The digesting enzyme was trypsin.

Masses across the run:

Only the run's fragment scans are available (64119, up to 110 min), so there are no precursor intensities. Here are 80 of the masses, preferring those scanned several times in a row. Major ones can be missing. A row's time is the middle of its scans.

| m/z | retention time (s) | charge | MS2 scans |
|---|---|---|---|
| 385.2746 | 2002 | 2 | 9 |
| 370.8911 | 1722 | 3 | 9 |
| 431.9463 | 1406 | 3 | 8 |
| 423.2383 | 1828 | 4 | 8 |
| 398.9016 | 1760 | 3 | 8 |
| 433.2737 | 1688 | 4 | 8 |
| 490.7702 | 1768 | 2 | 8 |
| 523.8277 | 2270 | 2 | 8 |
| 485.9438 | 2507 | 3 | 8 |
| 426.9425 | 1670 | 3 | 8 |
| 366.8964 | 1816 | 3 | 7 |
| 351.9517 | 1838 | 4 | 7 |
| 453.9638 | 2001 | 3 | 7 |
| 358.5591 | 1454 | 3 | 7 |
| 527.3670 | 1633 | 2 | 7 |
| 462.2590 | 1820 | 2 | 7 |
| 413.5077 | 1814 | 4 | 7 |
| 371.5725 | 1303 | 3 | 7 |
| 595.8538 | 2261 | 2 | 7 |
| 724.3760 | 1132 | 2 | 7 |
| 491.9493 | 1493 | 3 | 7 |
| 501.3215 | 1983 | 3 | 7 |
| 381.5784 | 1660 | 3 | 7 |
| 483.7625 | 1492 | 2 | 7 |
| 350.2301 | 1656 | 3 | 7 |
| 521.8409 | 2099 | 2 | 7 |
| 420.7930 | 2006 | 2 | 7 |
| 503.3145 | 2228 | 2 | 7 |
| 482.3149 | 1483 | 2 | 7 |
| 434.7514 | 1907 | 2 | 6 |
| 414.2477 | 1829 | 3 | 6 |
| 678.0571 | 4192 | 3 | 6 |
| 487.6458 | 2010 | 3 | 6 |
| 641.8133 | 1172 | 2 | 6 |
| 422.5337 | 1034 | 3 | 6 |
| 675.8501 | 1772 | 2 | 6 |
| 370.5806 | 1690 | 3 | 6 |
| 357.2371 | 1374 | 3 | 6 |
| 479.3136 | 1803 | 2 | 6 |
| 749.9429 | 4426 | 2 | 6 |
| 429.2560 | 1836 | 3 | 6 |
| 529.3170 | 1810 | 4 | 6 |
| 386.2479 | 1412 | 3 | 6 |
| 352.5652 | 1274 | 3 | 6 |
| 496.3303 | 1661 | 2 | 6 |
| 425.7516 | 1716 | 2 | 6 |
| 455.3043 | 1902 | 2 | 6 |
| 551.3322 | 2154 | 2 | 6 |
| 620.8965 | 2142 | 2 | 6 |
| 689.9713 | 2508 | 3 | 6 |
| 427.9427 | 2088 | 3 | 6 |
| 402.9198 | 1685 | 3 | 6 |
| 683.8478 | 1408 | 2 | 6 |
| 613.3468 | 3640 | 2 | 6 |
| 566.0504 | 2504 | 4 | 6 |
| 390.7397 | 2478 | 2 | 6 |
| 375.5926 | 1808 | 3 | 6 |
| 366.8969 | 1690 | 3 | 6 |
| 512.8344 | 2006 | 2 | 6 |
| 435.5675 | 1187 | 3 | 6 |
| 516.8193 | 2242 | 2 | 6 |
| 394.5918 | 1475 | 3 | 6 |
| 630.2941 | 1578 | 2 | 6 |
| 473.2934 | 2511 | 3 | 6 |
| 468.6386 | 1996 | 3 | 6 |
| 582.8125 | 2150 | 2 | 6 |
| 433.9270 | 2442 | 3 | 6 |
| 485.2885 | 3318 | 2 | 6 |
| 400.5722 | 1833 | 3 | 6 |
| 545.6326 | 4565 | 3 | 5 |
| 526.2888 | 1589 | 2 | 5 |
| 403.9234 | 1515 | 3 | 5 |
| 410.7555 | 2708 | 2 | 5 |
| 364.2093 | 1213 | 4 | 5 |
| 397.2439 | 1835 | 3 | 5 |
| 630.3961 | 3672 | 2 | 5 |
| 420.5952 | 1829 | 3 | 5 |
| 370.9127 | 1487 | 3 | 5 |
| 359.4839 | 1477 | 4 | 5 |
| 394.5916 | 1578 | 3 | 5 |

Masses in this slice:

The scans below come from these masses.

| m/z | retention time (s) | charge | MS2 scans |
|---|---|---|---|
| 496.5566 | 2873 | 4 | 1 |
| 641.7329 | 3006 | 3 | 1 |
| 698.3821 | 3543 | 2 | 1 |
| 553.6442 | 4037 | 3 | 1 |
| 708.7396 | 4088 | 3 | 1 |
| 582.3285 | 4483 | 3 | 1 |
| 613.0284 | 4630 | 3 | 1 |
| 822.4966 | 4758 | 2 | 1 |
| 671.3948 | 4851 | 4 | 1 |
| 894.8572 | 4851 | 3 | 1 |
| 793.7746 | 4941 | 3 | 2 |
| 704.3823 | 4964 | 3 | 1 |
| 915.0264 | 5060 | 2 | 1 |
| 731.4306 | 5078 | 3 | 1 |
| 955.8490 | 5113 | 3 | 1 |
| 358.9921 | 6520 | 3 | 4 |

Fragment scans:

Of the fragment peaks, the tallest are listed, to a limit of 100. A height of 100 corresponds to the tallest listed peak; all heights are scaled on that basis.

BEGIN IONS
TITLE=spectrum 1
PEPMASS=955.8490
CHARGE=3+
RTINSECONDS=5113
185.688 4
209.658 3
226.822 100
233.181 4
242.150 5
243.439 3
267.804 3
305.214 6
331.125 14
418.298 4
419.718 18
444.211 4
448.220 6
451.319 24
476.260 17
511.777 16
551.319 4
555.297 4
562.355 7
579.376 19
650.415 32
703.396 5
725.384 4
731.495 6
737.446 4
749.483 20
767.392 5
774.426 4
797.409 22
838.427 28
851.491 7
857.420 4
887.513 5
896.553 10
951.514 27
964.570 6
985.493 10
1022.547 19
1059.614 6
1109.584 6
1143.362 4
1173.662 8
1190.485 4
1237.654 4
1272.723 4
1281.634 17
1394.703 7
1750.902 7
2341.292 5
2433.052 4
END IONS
Putative IDs:
  [+304.2071]-M[+15.9949]VSEAIASGDIQAVNYFVAQK[+304.2071] (confidence 99%)
Labelled peaks: 650.415: y3; 838.427: b5; 951.514: b6; 451.319: y1; 749.483: y4; 1022.547: b7; 579.376: y2; 1281.634: b10; 331.125: internal ASGD; 896.553: y5; 1173.662: y7; 562.355: y2-NH3; 1394.703: b11; 448.220: internal AVNY; 305.214: whole tag; 1109.584: b8; 1059.614: y6; 242.150: internal IQ; 887.513: b6-CH4SO; 703.396: b4-CH4SO; 767.392: b4; 1272.723: y8; 774.426: b5-CH4SO; 551.319: b2

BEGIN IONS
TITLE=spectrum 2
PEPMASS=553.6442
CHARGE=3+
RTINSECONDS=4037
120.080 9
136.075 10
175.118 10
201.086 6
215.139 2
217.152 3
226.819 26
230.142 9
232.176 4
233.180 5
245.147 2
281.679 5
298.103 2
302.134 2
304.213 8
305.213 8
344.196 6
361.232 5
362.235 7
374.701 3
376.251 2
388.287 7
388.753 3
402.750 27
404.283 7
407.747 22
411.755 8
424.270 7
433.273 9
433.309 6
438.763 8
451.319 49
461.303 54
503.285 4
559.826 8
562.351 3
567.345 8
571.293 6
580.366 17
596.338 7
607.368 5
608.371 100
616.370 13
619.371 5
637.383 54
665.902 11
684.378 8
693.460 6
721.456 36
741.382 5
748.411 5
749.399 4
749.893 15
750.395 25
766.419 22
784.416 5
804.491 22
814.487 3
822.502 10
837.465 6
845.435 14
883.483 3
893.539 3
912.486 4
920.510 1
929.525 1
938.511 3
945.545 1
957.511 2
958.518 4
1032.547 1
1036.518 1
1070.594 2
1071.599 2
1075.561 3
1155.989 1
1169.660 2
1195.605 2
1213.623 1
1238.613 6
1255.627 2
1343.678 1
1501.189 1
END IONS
Putative IDs:
  [+304.2071]-VYYDLLEQRR (confidence 90%)
Labelled peaks: 407.747: y6 2+; 845.435: b4; 175.118: y1; 136.075: immonium Y; 230.142: y3 2+; 305.213: whole tag; 567.345: b2; 684.378: y5-NH3; 404.283: b1; 571.293: y4-NH3; 1238.613: y9-NH3; 958.518: b5; 912.486: y7-NH3; 814.487: y6; 1071.599: b6
Likely interfering peptide: [+304.2071]-GVFLTAEGEK[+304.2071] (3+), giving 451.319: y1; 461.303: b2; 580.366: y2; 608.371: b3; 637.383: y3; 721.456: b4; 766.419: y4; 822.502: b5; 837.465: y5; 893.539: b6; 938.511: y6

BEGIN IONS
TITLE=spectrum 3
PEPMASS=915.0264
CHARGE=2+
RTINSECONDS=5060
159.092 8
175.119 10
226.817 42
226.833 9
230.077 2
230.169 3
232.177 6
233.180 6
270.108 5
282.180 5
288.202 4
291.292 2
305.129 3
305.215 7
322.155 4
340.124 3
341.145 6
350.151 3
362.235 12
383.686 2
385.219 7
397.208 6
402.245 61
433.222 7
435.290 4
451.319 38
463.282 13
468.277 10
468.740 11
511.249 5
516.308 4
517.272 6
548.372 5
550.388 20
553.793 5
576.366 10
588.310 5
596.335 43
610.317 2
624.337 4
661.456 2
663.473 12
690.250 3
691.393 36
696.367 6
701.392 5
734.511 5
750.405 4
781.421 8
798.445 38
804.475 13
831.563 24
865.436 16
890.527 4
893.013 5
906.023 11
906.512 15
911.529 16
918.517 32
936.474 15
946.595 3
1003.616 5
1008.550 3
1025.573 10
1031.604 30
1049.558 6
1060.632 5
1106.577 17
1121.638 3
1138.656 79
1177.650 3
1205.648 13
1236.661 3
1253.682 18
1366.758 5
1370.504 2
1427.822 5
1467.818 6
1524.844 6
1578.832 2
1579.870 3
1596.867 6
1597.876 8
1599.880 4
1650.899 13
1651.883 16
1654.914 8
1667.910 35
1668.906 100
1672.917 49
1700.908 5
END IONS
Putative IDs:
  [+304.2071]-GTIDLNLPLADNLR (confidence 99%)
Labelled peaks: 1138.656: y10; 402.245: y3; 798.445: y7; 691.393: b4; 918.517: b6; 1031.604: b7; 1253.682: y11; 911.529: y8; 906.512: prec-NH3 2+; 804.475: b5; 463.282: b2; 362.235: b1; 906.023: prec-H2O 2+; 576.366: b3; 1025.573: y9; 175.119: y1; 781.421: y7-NH3; 305.215: whole tag; 385.219: y3-NH3; 1467.818: y13; 397.208: internal PLAD; 517.272: y4; 1366.758: y12; 511.249: internal PLADN; 588.310: y5; 701.392: y6; 282.180: internal PLA; 548.372: a3; 435.290: a2; 890.527: a6; 624.337: internal PLADNL; 288.202: y2; 1236.661: y11-NH3; 1121.638: y10-NH3; 1008.550: y9-NH3; 230.077: internal DN

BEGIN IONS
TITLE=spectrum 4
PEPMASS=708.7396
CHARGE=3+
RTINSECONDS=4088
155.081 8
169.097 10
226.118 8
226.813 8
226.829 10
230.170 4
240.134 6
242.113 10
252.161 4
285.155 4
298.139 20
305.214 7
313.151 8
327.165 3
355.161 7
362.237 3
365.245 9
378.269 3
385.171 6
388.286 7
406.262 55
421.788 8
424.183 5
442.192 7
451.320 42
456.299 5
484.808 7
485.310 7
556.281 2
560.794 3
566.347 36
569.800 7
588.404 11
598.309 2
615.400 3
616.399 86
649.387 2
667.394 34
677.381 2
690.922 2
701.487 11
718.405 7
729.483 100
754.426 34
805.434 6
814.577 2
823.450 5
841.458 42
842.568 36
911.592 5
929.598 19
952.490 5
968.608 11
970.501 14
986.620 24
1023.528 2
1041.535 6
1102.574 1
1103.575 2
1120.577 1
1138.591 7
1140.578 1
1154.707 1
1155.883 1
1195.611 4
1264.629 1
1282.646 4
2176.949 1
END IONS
Putative IDs:
  [+304.2071]-TPLIISGPAESSTDK[+304.2071] (confidence 99%)
Labelled peaks: 729.483: b4; 616.399: b3; 406.262: b1; 841.458: y5; 451.320: y1; 566.347: y2; 842.568: b5; 667.394: y3; 754.426: y4; 986.620: b7; 298.139: internal PAE; 929.598: b6; 970.501: y6; 701.487: a4; 968.608: b7-H2O; 588.404: a3; 242.113: internal SGP; 169.097: internal PA; 226.118: internal GPA; 155.081: internal GP; 313.151: internal SGPA; 1138.591: y8; 355.161: internal GPAE; 305.214: whole tag; 569.800: y8 2+; 385.171: internal PAES; 1041.535: y7; 823.450: y5-H2O; 952.490: y6-H2O; 911.592: b6-H2O; 1195.611: y9; 1282.646: y10; 560.794: y8-H2O 2+; 378.269: a1; 649.387: y3-H2O; 814.577: a5; 598.309: y9 2+; 1023.528: y7-H2O; 1264.629: y10-H2O; 1154.707: b9; 1120.577: y8-H2O

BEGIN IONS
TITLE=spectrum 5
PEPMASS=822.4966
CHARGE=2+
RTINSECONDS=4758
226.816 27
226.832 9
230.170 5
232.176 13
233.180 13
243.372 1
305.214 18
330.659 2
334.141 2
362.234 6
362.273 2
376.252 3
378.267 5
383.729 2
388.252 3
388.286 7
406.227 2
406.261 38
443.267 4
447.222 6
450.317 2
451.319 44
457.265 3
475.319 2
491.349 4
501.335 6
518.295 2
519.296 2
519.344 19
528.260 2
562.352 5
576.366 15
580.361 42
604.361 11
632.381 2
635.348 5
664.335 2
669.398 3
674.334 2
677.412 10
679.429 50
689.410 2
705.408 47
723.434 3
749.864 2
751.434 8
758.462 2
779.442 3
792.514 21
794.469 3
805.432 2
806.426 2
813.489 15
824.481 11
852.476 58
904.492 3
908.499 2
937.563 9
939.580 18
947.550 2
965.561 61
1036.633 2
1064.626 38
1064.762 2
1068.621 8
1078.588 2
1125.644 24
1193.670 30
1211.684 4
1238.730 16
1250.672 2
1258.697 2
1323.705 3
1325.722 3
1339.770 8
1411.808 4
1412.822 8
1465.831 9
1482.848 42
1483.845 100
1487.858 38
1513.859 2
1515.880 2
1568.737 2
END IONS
Putative IDs:
  [+304.2071]-TLGEFIVEK[+304.2071] (confidence 99%)
Labelled peaks: 965.561: b6; 852.476: b5; 679.429: y3; 705.408: b4; 451.319: y1; 580.361: y2; 406.261: b1; 1064.626: b7; 1193.670: b8; 1125.644: y7; 792.514: y4; 519.344: b2; 305.214: whole tag; 939.580: y5; 1238.730: y8; 576.366: b3; 813.489: prec-H2O 2+; 824.481: a5; 677.412: a4; 937.563: a6; 1068.621: y6; 501.335: b2-H2O; 447.222: internal LGEF; 378.267: a1; 562.352: y2-H2O; 491.349: a2; 947.550: b6-H2O; 1036.633: a7; 334.141: internal GEF

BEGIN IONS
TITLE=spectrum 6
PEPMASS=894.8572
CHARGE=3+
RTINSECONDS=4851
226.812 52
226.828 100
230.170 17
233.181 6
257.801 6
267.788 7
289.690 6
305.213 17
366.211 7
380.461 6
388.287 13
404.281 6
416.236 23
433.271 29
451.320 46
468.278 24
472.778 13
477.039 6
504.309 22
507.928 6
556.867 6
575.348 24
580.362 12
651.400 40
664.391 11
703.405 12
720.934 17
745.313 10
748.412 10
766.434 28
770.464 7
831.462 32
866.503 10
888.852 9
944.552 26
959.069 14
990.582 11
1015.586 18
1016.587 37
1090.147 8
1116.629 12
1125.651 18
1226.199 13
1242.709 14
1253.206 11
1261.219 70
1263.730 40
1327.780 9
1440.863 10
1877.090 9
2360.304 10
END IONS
Putative IDs:
  [+304.2071]-QAAQQLAQVLK[+304.2071]EDAEK[+304.2071] (confidence 99%)
Labelled peaks: 451.320: y1; 651.400: y3; 1016.587: b13 2+; 831.462: b5; 433.271: b1; 766.434: y4; 944.552: b6; 575.348: b3; 504.309: b2; 1015.586: b7; 1125.651: y15 2+; 305.213: whole tag; 720.934: y7 2+; 1242.709: b9; 959.069: b12 2+; 703.405: b4; 580.362: y2; 1116.629: b15 2+; 990.582: y12 2+; 664.391: y6 2+; 1440.863: y7; 748.412: y4-H2O; 1327.780: y6; 888.852: prec-H2O 3+; 1090.147: y14 2+; 770.464: y8 2+

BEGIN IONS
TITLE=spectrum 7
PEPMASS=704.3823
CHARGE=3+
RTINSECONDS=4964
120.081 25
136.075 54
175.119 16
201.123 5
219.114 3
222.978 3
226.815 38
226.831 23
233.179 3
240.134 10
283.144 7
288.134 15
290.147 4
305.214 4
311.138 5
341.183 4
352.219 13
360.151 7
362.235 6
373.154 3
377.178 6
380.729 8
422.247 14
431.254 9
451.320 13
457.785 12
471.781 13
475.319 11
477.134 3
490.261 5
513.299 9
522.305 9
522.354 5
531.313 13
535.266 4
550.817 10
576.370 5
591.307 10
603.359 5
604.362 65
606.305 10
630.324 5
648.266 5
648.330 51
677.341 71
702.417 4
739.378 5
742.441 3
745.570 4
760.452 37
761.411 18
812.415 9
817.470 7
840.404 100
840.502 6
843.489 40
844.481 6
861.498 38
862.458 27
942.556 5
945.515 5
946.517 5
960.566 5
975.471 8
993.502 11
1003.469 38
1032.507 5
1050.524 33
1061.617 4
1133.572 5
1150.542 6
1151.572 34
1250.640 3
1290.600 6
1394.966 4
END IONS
Putative IDs:
  [+304.2071]-GLEVGTVTGMTLGTLSDR (confidence 99%)
Labelled peaks: 604.362: b3; 648.330: y6; 843.489: b6-H2O; 861.498: b6; 760.452: b5; 1151.572: y11; 1050.524: y10; 862.458: y8; 761.411: y7; 175.119: y1; 475.319: b2; 993.502: y9; 591.307: y5; 360.151: y3-NH3; 377.178: y3; 362.235: b1; 942.556: b7-H2O; 1032.507: y10-H2O; 960.566: b7; 630.324: y6-H2O; 576.370: a3; 201.123: internal TV; 490.261: y4; 305.214: whole tag; 1061.617: b8; 290.147: y2; 742.441: b5-H2O; 1250.640: y12

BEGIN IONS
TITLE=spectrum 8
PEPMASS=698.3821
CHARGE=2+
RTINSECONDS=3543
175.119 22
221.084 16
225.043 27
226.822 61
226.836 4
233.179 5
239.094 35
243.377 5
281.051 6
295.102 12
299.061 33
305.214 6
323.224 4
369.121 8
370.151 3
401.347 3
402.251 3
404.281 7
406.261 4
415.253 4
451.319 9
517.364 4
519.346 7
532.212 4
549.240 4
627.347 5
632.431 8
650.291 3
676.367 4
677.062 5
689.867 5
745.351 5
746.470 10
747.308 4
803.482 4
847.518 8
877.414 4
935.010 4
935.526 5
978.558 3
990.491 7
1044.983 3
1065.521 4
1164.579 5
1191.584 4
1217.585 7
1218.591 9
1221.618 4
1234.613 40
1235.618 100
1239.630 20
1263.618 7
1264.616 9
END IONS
Putative IDs:
  [+304.2071]-TLLNTMQDR (confidence 99%)
Labelled peaks: 175.119: y1; 746.470: b4; 632.431: b3; 847.518: b5; 990.491: y8; 519.346: b2; 305.214: whole tag; 689.867: prec-NH3 2+; 877.414: y7; 406.261: b1; 747.308: y6-NH3; 549.240: y4; 532.212: y4-NH3; 978.558: b6; 650.291: y5

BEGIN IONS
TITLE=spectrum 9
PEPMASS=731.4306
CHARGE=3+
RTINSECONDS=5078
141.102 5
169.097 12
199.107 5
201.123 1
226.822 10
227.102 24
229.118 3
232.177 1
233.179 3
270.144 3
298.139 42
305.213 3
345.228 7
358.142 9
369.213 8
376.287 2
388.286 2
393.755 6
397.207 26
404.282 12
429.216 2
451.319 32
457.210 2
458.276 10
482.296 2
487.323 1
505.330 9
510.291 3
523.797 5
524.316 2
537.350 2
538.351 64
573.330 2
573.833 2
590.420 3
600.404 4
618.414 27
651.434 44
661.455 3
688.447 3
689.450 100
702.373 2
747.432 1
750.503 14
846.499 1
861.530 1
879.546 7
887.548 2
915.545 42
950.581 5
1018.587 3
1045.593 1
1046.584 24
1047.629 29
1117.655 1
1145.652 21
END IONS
Putative IDs:
  [+304.2071]-VTLAPEMVPAEVISK[+304.2071] (confidence 99%)
Labelled peaks: 689.450: b4; 538.351: y2; 651.434: y3; 298.139: internal APE; 915.545: b6; 451.319: y1; 1047.629: y7; 618.414: b3; 397.207: internal VPAE; 1046.584: b7; 227.102: internal PE; 1145.652: b8; 750.503: y4; 169.097: internal AP; 404.282: b1; 505.330: b2; 358.142: internal PEM; 879.546: y5; 141.102: internal AP-CO; 950.581: y6; 199.107: internal PE-CO; 600.404: b3-H2O; 661.455: a4; 305.213: whole tag; 510.291: internal PAEVI; 1018.587: a7; 590.420: a3; 229.118: internal EV; 376.287: a1; 524.316: y7 2+; 457.210: internal PEMV; 887.548: a6; 1117.655: a8; 201.123: internal IS; 861.530: y5-H2O; 487.323: b2-H2O

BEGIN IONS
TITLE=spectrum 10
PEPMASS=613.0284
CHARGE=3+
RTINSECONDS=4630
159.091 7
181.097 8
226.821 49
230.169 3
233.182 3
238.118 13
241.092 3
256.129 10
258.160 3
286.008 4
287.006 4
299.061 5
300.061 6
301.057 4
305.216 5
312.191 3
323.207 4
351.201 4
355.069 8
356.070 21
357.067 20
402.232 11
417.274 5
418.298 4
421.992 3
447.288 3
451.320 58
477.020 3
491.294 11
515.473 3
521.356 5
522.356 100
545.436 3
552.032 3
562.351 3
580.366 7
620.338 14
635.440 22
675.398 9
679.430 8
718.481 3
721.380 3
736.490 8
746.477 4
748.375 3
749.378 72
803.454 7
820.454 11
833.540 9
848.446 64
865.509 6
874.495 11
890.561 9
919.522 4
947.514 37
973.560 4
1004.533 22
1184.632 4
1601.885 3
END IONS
Putative IDs:
  [+304.2071]-WEEVVGPTIAK[+304.2071] (confidence 99%)
Labelled peaks: 522.356: y2; 749.378: b3; 848.446: b4; 451.320: y1; 947.514: b5; 1004.533: b6; 635.440: y3; 620.338: b2; 238.118: internal GPT-H2O; 820.454: a4; 491.294: b1; 256.129: internal GPT; 833.540: y5; 890.561: y6; 736.490: y4; 159.091: immonium W; 305.216: whole tag; 417.274: y5 2+; 919.522: a5; 1184.632: b8-H2O; 718.481: y4-H2O; 721.380: a3; 312.191: internal PTI
Likely interfering peptide: [+304.2071]-AALDAGAVWVEK[+304.2071] (3+), giving 447.288: b2; 675.398: b4; 679.430: y3; 803.454: b6; 865.509: y4; 874.495: b7; 973.560: b8

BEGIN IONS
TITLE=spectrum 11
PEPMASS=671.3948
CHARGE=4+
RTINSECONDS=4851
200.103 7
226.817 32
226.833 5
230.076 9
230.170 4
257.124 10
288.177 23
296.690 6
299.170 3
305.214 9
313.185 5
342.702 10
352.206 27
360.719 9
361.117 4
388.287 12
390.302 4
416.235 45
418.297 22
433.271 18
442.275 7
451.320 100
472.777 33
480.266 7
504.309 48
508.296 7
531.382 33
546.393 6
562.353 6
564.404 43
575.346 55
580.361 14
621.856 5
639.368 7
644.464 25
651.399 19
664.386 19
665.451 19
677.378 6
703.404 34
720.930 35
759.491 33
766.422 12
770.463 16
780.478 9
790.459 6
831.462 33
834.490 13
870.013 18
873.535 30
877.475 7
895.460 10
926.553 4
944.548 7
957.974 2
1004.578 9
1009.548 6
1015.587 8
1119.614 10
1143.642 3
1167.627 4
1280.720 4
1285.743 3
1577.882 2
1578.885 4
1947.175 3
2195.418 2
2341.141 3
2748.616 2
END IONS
The same neutral mass as scan 6, in a different charge state and at about the same time. Recurring here: scan 6's b7, y1, y2, y3, y4, y6 2+, y7 2+ and y8 2+.
Putative IDs:
  [+304.2071]-QAAQQLAQVLK[+304.2071]EDAEK[+304.2071] (confidence 99%)
Labelled peaks: 451.320: y1; 575.346: b3; 504.309: b2; 720.930: y7 2+; 703.404: b4; 831.462: b5; 651.399: y3; 664.386: y6 2+; 870.013: y10 2+; 433.271: b1; 770.463: y8 2+; 580.361: y2; 834.490: y9 2+; 766.422: y4; 895.460: y5; 257.124: internal QQ; 305.214: whole tag; 1015.587: b7; 200.103: internal AQ; 944.548: b6; 790.459: internal LK[+304.2071]ED; 562.353: y2-H2O; 546.393: internal LK[+304.2071]; 677.378: internal K[+304.2071]ED; 313.185: internal QLA; 926.553: y11 2+; 299.170: internal AQV; 1143.642: b8
Likely interfering peptide: [+304.2071]-ILLDNMDNDTLK[+304.2071] (3+), giving 531.382: b2; 564.404: y2; 644.464: b3; 665.451: y3; 759.491: b4; 780.478: y4; 873.535: b5; 1004.578: b6; 1009.548: y6

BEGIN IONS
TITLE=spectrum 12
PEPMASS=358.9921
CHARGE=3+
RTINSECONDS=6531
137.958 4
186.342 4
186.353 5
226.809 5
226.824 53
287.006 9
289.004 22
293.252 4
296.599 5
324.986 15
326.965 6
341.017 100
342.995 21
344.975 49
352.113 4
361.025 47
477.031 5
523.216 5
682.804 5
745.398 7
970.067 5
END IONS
Putative IDs: none found

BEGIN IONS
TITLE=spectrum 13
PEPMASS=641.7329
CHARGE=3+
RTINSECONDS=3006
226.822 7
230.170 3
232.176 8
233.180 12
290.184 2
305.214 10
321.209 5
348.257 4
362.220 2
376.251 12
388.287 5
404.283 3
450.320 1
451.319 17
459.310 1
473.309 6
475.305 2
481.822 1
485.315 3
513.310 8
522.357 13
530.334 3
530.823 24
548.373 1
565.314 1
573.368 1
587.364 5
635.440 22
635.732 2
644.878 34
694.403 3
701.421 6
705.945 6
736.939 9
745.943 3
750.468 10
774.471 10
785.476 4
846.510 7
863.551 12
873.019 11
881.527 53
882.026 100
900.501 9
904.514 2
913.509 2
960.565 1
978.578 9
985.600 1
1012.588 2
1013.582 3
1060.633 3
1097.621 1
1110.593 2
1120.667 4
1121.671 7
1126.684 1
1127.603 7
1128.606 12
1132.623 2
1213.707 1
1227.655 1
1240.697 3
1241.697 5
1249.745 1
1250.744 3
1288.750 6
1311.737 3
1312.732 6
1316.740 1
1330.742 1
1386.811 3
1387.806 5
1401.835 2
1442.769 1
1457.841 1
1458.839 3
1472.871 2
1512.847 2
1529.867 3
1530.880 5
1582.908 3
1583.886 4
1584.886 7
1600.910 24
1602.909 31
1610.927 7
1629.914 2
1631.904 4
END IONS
Putative IDs:
  [+304.2071]-AHK[+304.2071]DLDLAK[+304.2071] (confidence 99%)
Labelled peaks: 644.878: b6 2+; 530.823: b4 2+; 635.440: y3; 451.319: y1; 522.357: y2; 863.551: y5; 376.251: b1; 305.214: whole tag; 750.468: y4; 774.471: y8 2+; 978.578: y6; 736.939: b8 2+; 513.310: b2; 473.309: b3 2+; 701.421: b7 2+; 705.945: y7 2+; 1288.750: b6; 587.364: b5 2+; 348.257: a1; 1060.633: b4; 485.315: a2; 635.732: prec-H2O 3+; 1401.835: b7; 1472.871: b8; 960.565: y6-H2O

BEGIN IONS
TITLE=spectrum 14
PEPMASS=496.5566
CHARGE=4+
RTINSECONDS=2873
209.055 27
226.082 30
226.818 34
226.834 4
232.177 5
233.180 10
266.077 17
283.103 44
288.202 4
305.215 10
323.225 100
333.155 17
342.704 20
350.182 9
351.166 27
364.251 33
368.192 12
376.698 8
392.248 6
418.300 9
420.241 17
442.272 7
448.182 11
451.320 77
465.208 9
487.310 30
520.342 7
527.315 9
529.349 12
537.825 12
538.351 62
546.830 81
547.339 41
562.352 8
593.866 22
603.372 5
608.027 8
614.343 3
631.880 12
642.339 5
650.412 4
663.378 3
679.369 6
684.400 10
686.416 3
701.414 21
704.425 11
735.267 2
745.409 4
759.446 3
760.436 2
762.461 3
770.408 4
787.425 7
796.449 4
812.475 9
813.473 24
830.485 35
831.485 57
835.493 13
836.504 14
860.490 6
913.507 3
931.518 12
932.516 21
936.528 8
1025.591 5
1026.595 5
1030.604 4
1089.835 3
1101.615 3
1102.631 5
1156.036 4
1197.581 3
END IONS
Putative IDs:
  [+304.2071]-LEHIESSK[+304.2071]K[+304.2071] (confidence 75%)
  [+304.2071]-LEHIESK[+304.2071]SK[+304.2071] (confidence 20%)
The peaks leave doubt about the order of one residue pair.
Labelled peaks, taking the likeliest candidate: 451.320: y1; 547.339: b2; 593.866: y5 2+; 342.704: b3 2+; 529.349: y4 2+; 684.400: b3; 305.215: whole tag; 418.300: b1; 520.342: y4-H2O 2+; 650.412: y6 2+

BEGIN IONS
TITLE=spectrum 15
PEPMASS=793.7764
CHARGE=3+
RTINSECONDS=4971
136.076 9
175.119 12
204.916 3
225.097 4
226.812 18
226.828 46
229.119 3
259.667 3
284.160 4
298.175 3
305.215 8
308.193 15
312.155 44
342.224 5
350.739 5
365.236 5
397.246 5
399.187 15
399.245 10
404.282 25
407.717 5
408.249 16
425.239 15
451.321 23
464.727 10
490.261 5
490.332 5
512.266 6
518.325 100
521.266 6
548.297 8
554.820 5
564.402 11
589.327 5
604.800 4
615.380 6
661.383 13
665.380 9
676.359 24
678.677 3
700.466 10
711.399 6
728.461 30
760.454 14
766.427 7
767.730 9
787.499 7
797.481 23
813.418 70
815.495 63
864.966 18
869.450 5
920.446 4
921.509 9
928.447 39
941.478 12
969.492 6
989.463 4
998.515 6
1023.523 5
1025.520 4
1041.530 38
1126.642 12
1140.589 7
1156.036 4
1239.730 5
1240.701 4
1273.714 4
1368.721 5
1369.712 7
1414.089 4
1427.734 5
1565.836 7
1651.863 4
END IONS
Putative IDs:
  [+304.2071]-VNPLSPVDLVIDHSVTVDR (confidence 99%)
Labelled peaks: 518.325: b2; 813.418: y7; 815.495: b5; 312.155: internal PVD; 928.447: y8; 1041.530: y9; 728.461: b4; 404.282: b1; 676.359: y6; 797.481: b5-H2O; 399.187: internal SPVD; 425.239: internal PVDL; 175.119: y1; 1126.642: b8; 464.727: y8 2+; 700.466: a4; 305.215: whole tag; 787.499: a5; 1140.589: y10; 512.266: y9-H2O 2+; 521.266: y9 2+; 615.380: b3; 397.246: internal LSPV; 1023.523: y9-H2O; 1368.721: y12; 490.332: a2; 490.261: y4; 589.327: y5; 1239.730: b9; 284.160: internal SPV; 1651.863: y15; 225.097: internal HS; 229.119: internal DL; 298.175: internal PLS

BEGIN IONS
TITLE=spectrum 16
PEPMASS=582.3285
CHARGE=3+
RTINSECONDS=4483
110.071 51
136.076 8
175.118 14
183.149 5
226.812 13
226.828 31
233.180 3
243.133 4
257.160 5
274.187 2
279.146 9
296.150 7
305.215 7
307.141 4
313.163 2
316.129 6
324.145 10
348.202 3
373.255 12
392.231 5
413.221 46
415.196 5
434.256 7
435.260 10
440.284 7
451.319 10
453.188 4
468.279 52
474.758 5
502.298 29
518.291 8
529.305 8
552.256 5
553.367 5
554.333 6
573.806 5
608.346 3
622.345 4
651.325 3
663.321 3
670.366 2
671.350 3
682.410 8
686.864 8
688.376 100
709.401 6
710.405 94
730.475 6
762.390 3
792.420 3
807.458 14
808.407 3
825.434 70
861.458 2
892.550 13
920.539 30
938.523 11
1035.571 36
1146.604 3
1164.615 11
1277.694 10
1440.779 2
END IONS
Putative IDs:
  [+304.2071]-YIEPIHWEVVR (confidence 99%)
Labelled peaks: 688.376: y5; 710.405: b3; 825.434: y6; 468.279: b1; 110.071: immonium H; 413.221: y6 2+; 1035.571: y8; 920.539: b5; 502.298: y4; 807.458: b4; 175.118: y1; 892.550: a5; 373.255: y3; 1164.615: y9; 938.523: y7; 324.145: internal HW; 1277.694: y10; 686.864: b8 2+; 518.291: y8 2+; 529.305: b6 2+; 682.410: a3; 136.076: immonium Y; 440.284: a1; 296.150: internal HW-CO; 305.215: whole tag; 316.129: internal WE; 573.806: y9-H2O 2+; 553.367: a2; 257.160: y2-NH3; 552.256: internal HWEV; 415.196: internal WEV; 453.188: internal HWE; 622.345: b7 2+; 243.133: internal IE; 671.350: y5-NH3; 762.390: internal PIHWEV; 808.407: y6-NH3; 348.202: internal PIH; 1146.604: y9-H2O; 663.321: internal PIHWE; 670.366: y5-H2O; 274.187: y2

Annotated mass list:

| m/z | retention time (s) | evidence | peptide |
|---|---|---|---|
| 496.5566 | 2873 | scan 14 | [+304.2071]-LEHIESSK[+304.2071]K[+304.2071] (uncertain) |
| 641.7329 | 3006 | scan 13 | [+304.2071]-AHK[+304.2071]DLDLAK[+304.2071] |
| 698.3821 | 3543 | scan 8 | [+304.2071]-TLLNTMQDR |
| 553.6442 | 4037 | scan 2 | [+304.2071]-VYYDLLEQRR |
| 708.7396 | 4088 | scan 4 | [+304.2071]-TPLIISGPAESSTDK[+304.2071] |
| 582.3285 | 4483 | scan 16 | [+304.2071]-YIEPIHWEVVR |
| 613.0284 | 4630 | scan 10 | [+304.2071]-WEEVVGPTIAK[+304.2071] |
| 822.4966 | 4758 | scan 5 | [+304.2071]-TLGEFIVEK[+304.2071] |
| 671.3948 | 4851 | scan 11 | [+304.2071]-QAAQQLAQVLK[+304.2071]EDAEK[+304.2071] |
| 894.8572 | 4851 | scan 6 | [+304.2071]-QAAQQLAQVLK[+304.2071]EDAEK[+304.2071] |
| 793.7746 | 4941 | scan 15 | [+304.2071]-VNPLSPVDLVIDHSVTVDR |
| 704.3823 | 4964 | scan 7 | [+304.2071]-GLEVGTVTGMTLGTLSDR |
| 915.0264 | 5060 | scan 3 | [+304.2071]-GTIDLNLPLADNLR |
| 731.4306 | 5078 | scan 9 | [+304.2071]-VTLAPEMVPAEVISK[+304.2071] |
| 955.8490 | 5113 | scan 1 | [+304.2071]-M[+15.9949]VSEAIASGDIQAVNYFVAQK[+304.2071] |
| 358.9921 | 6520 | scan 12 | unknown |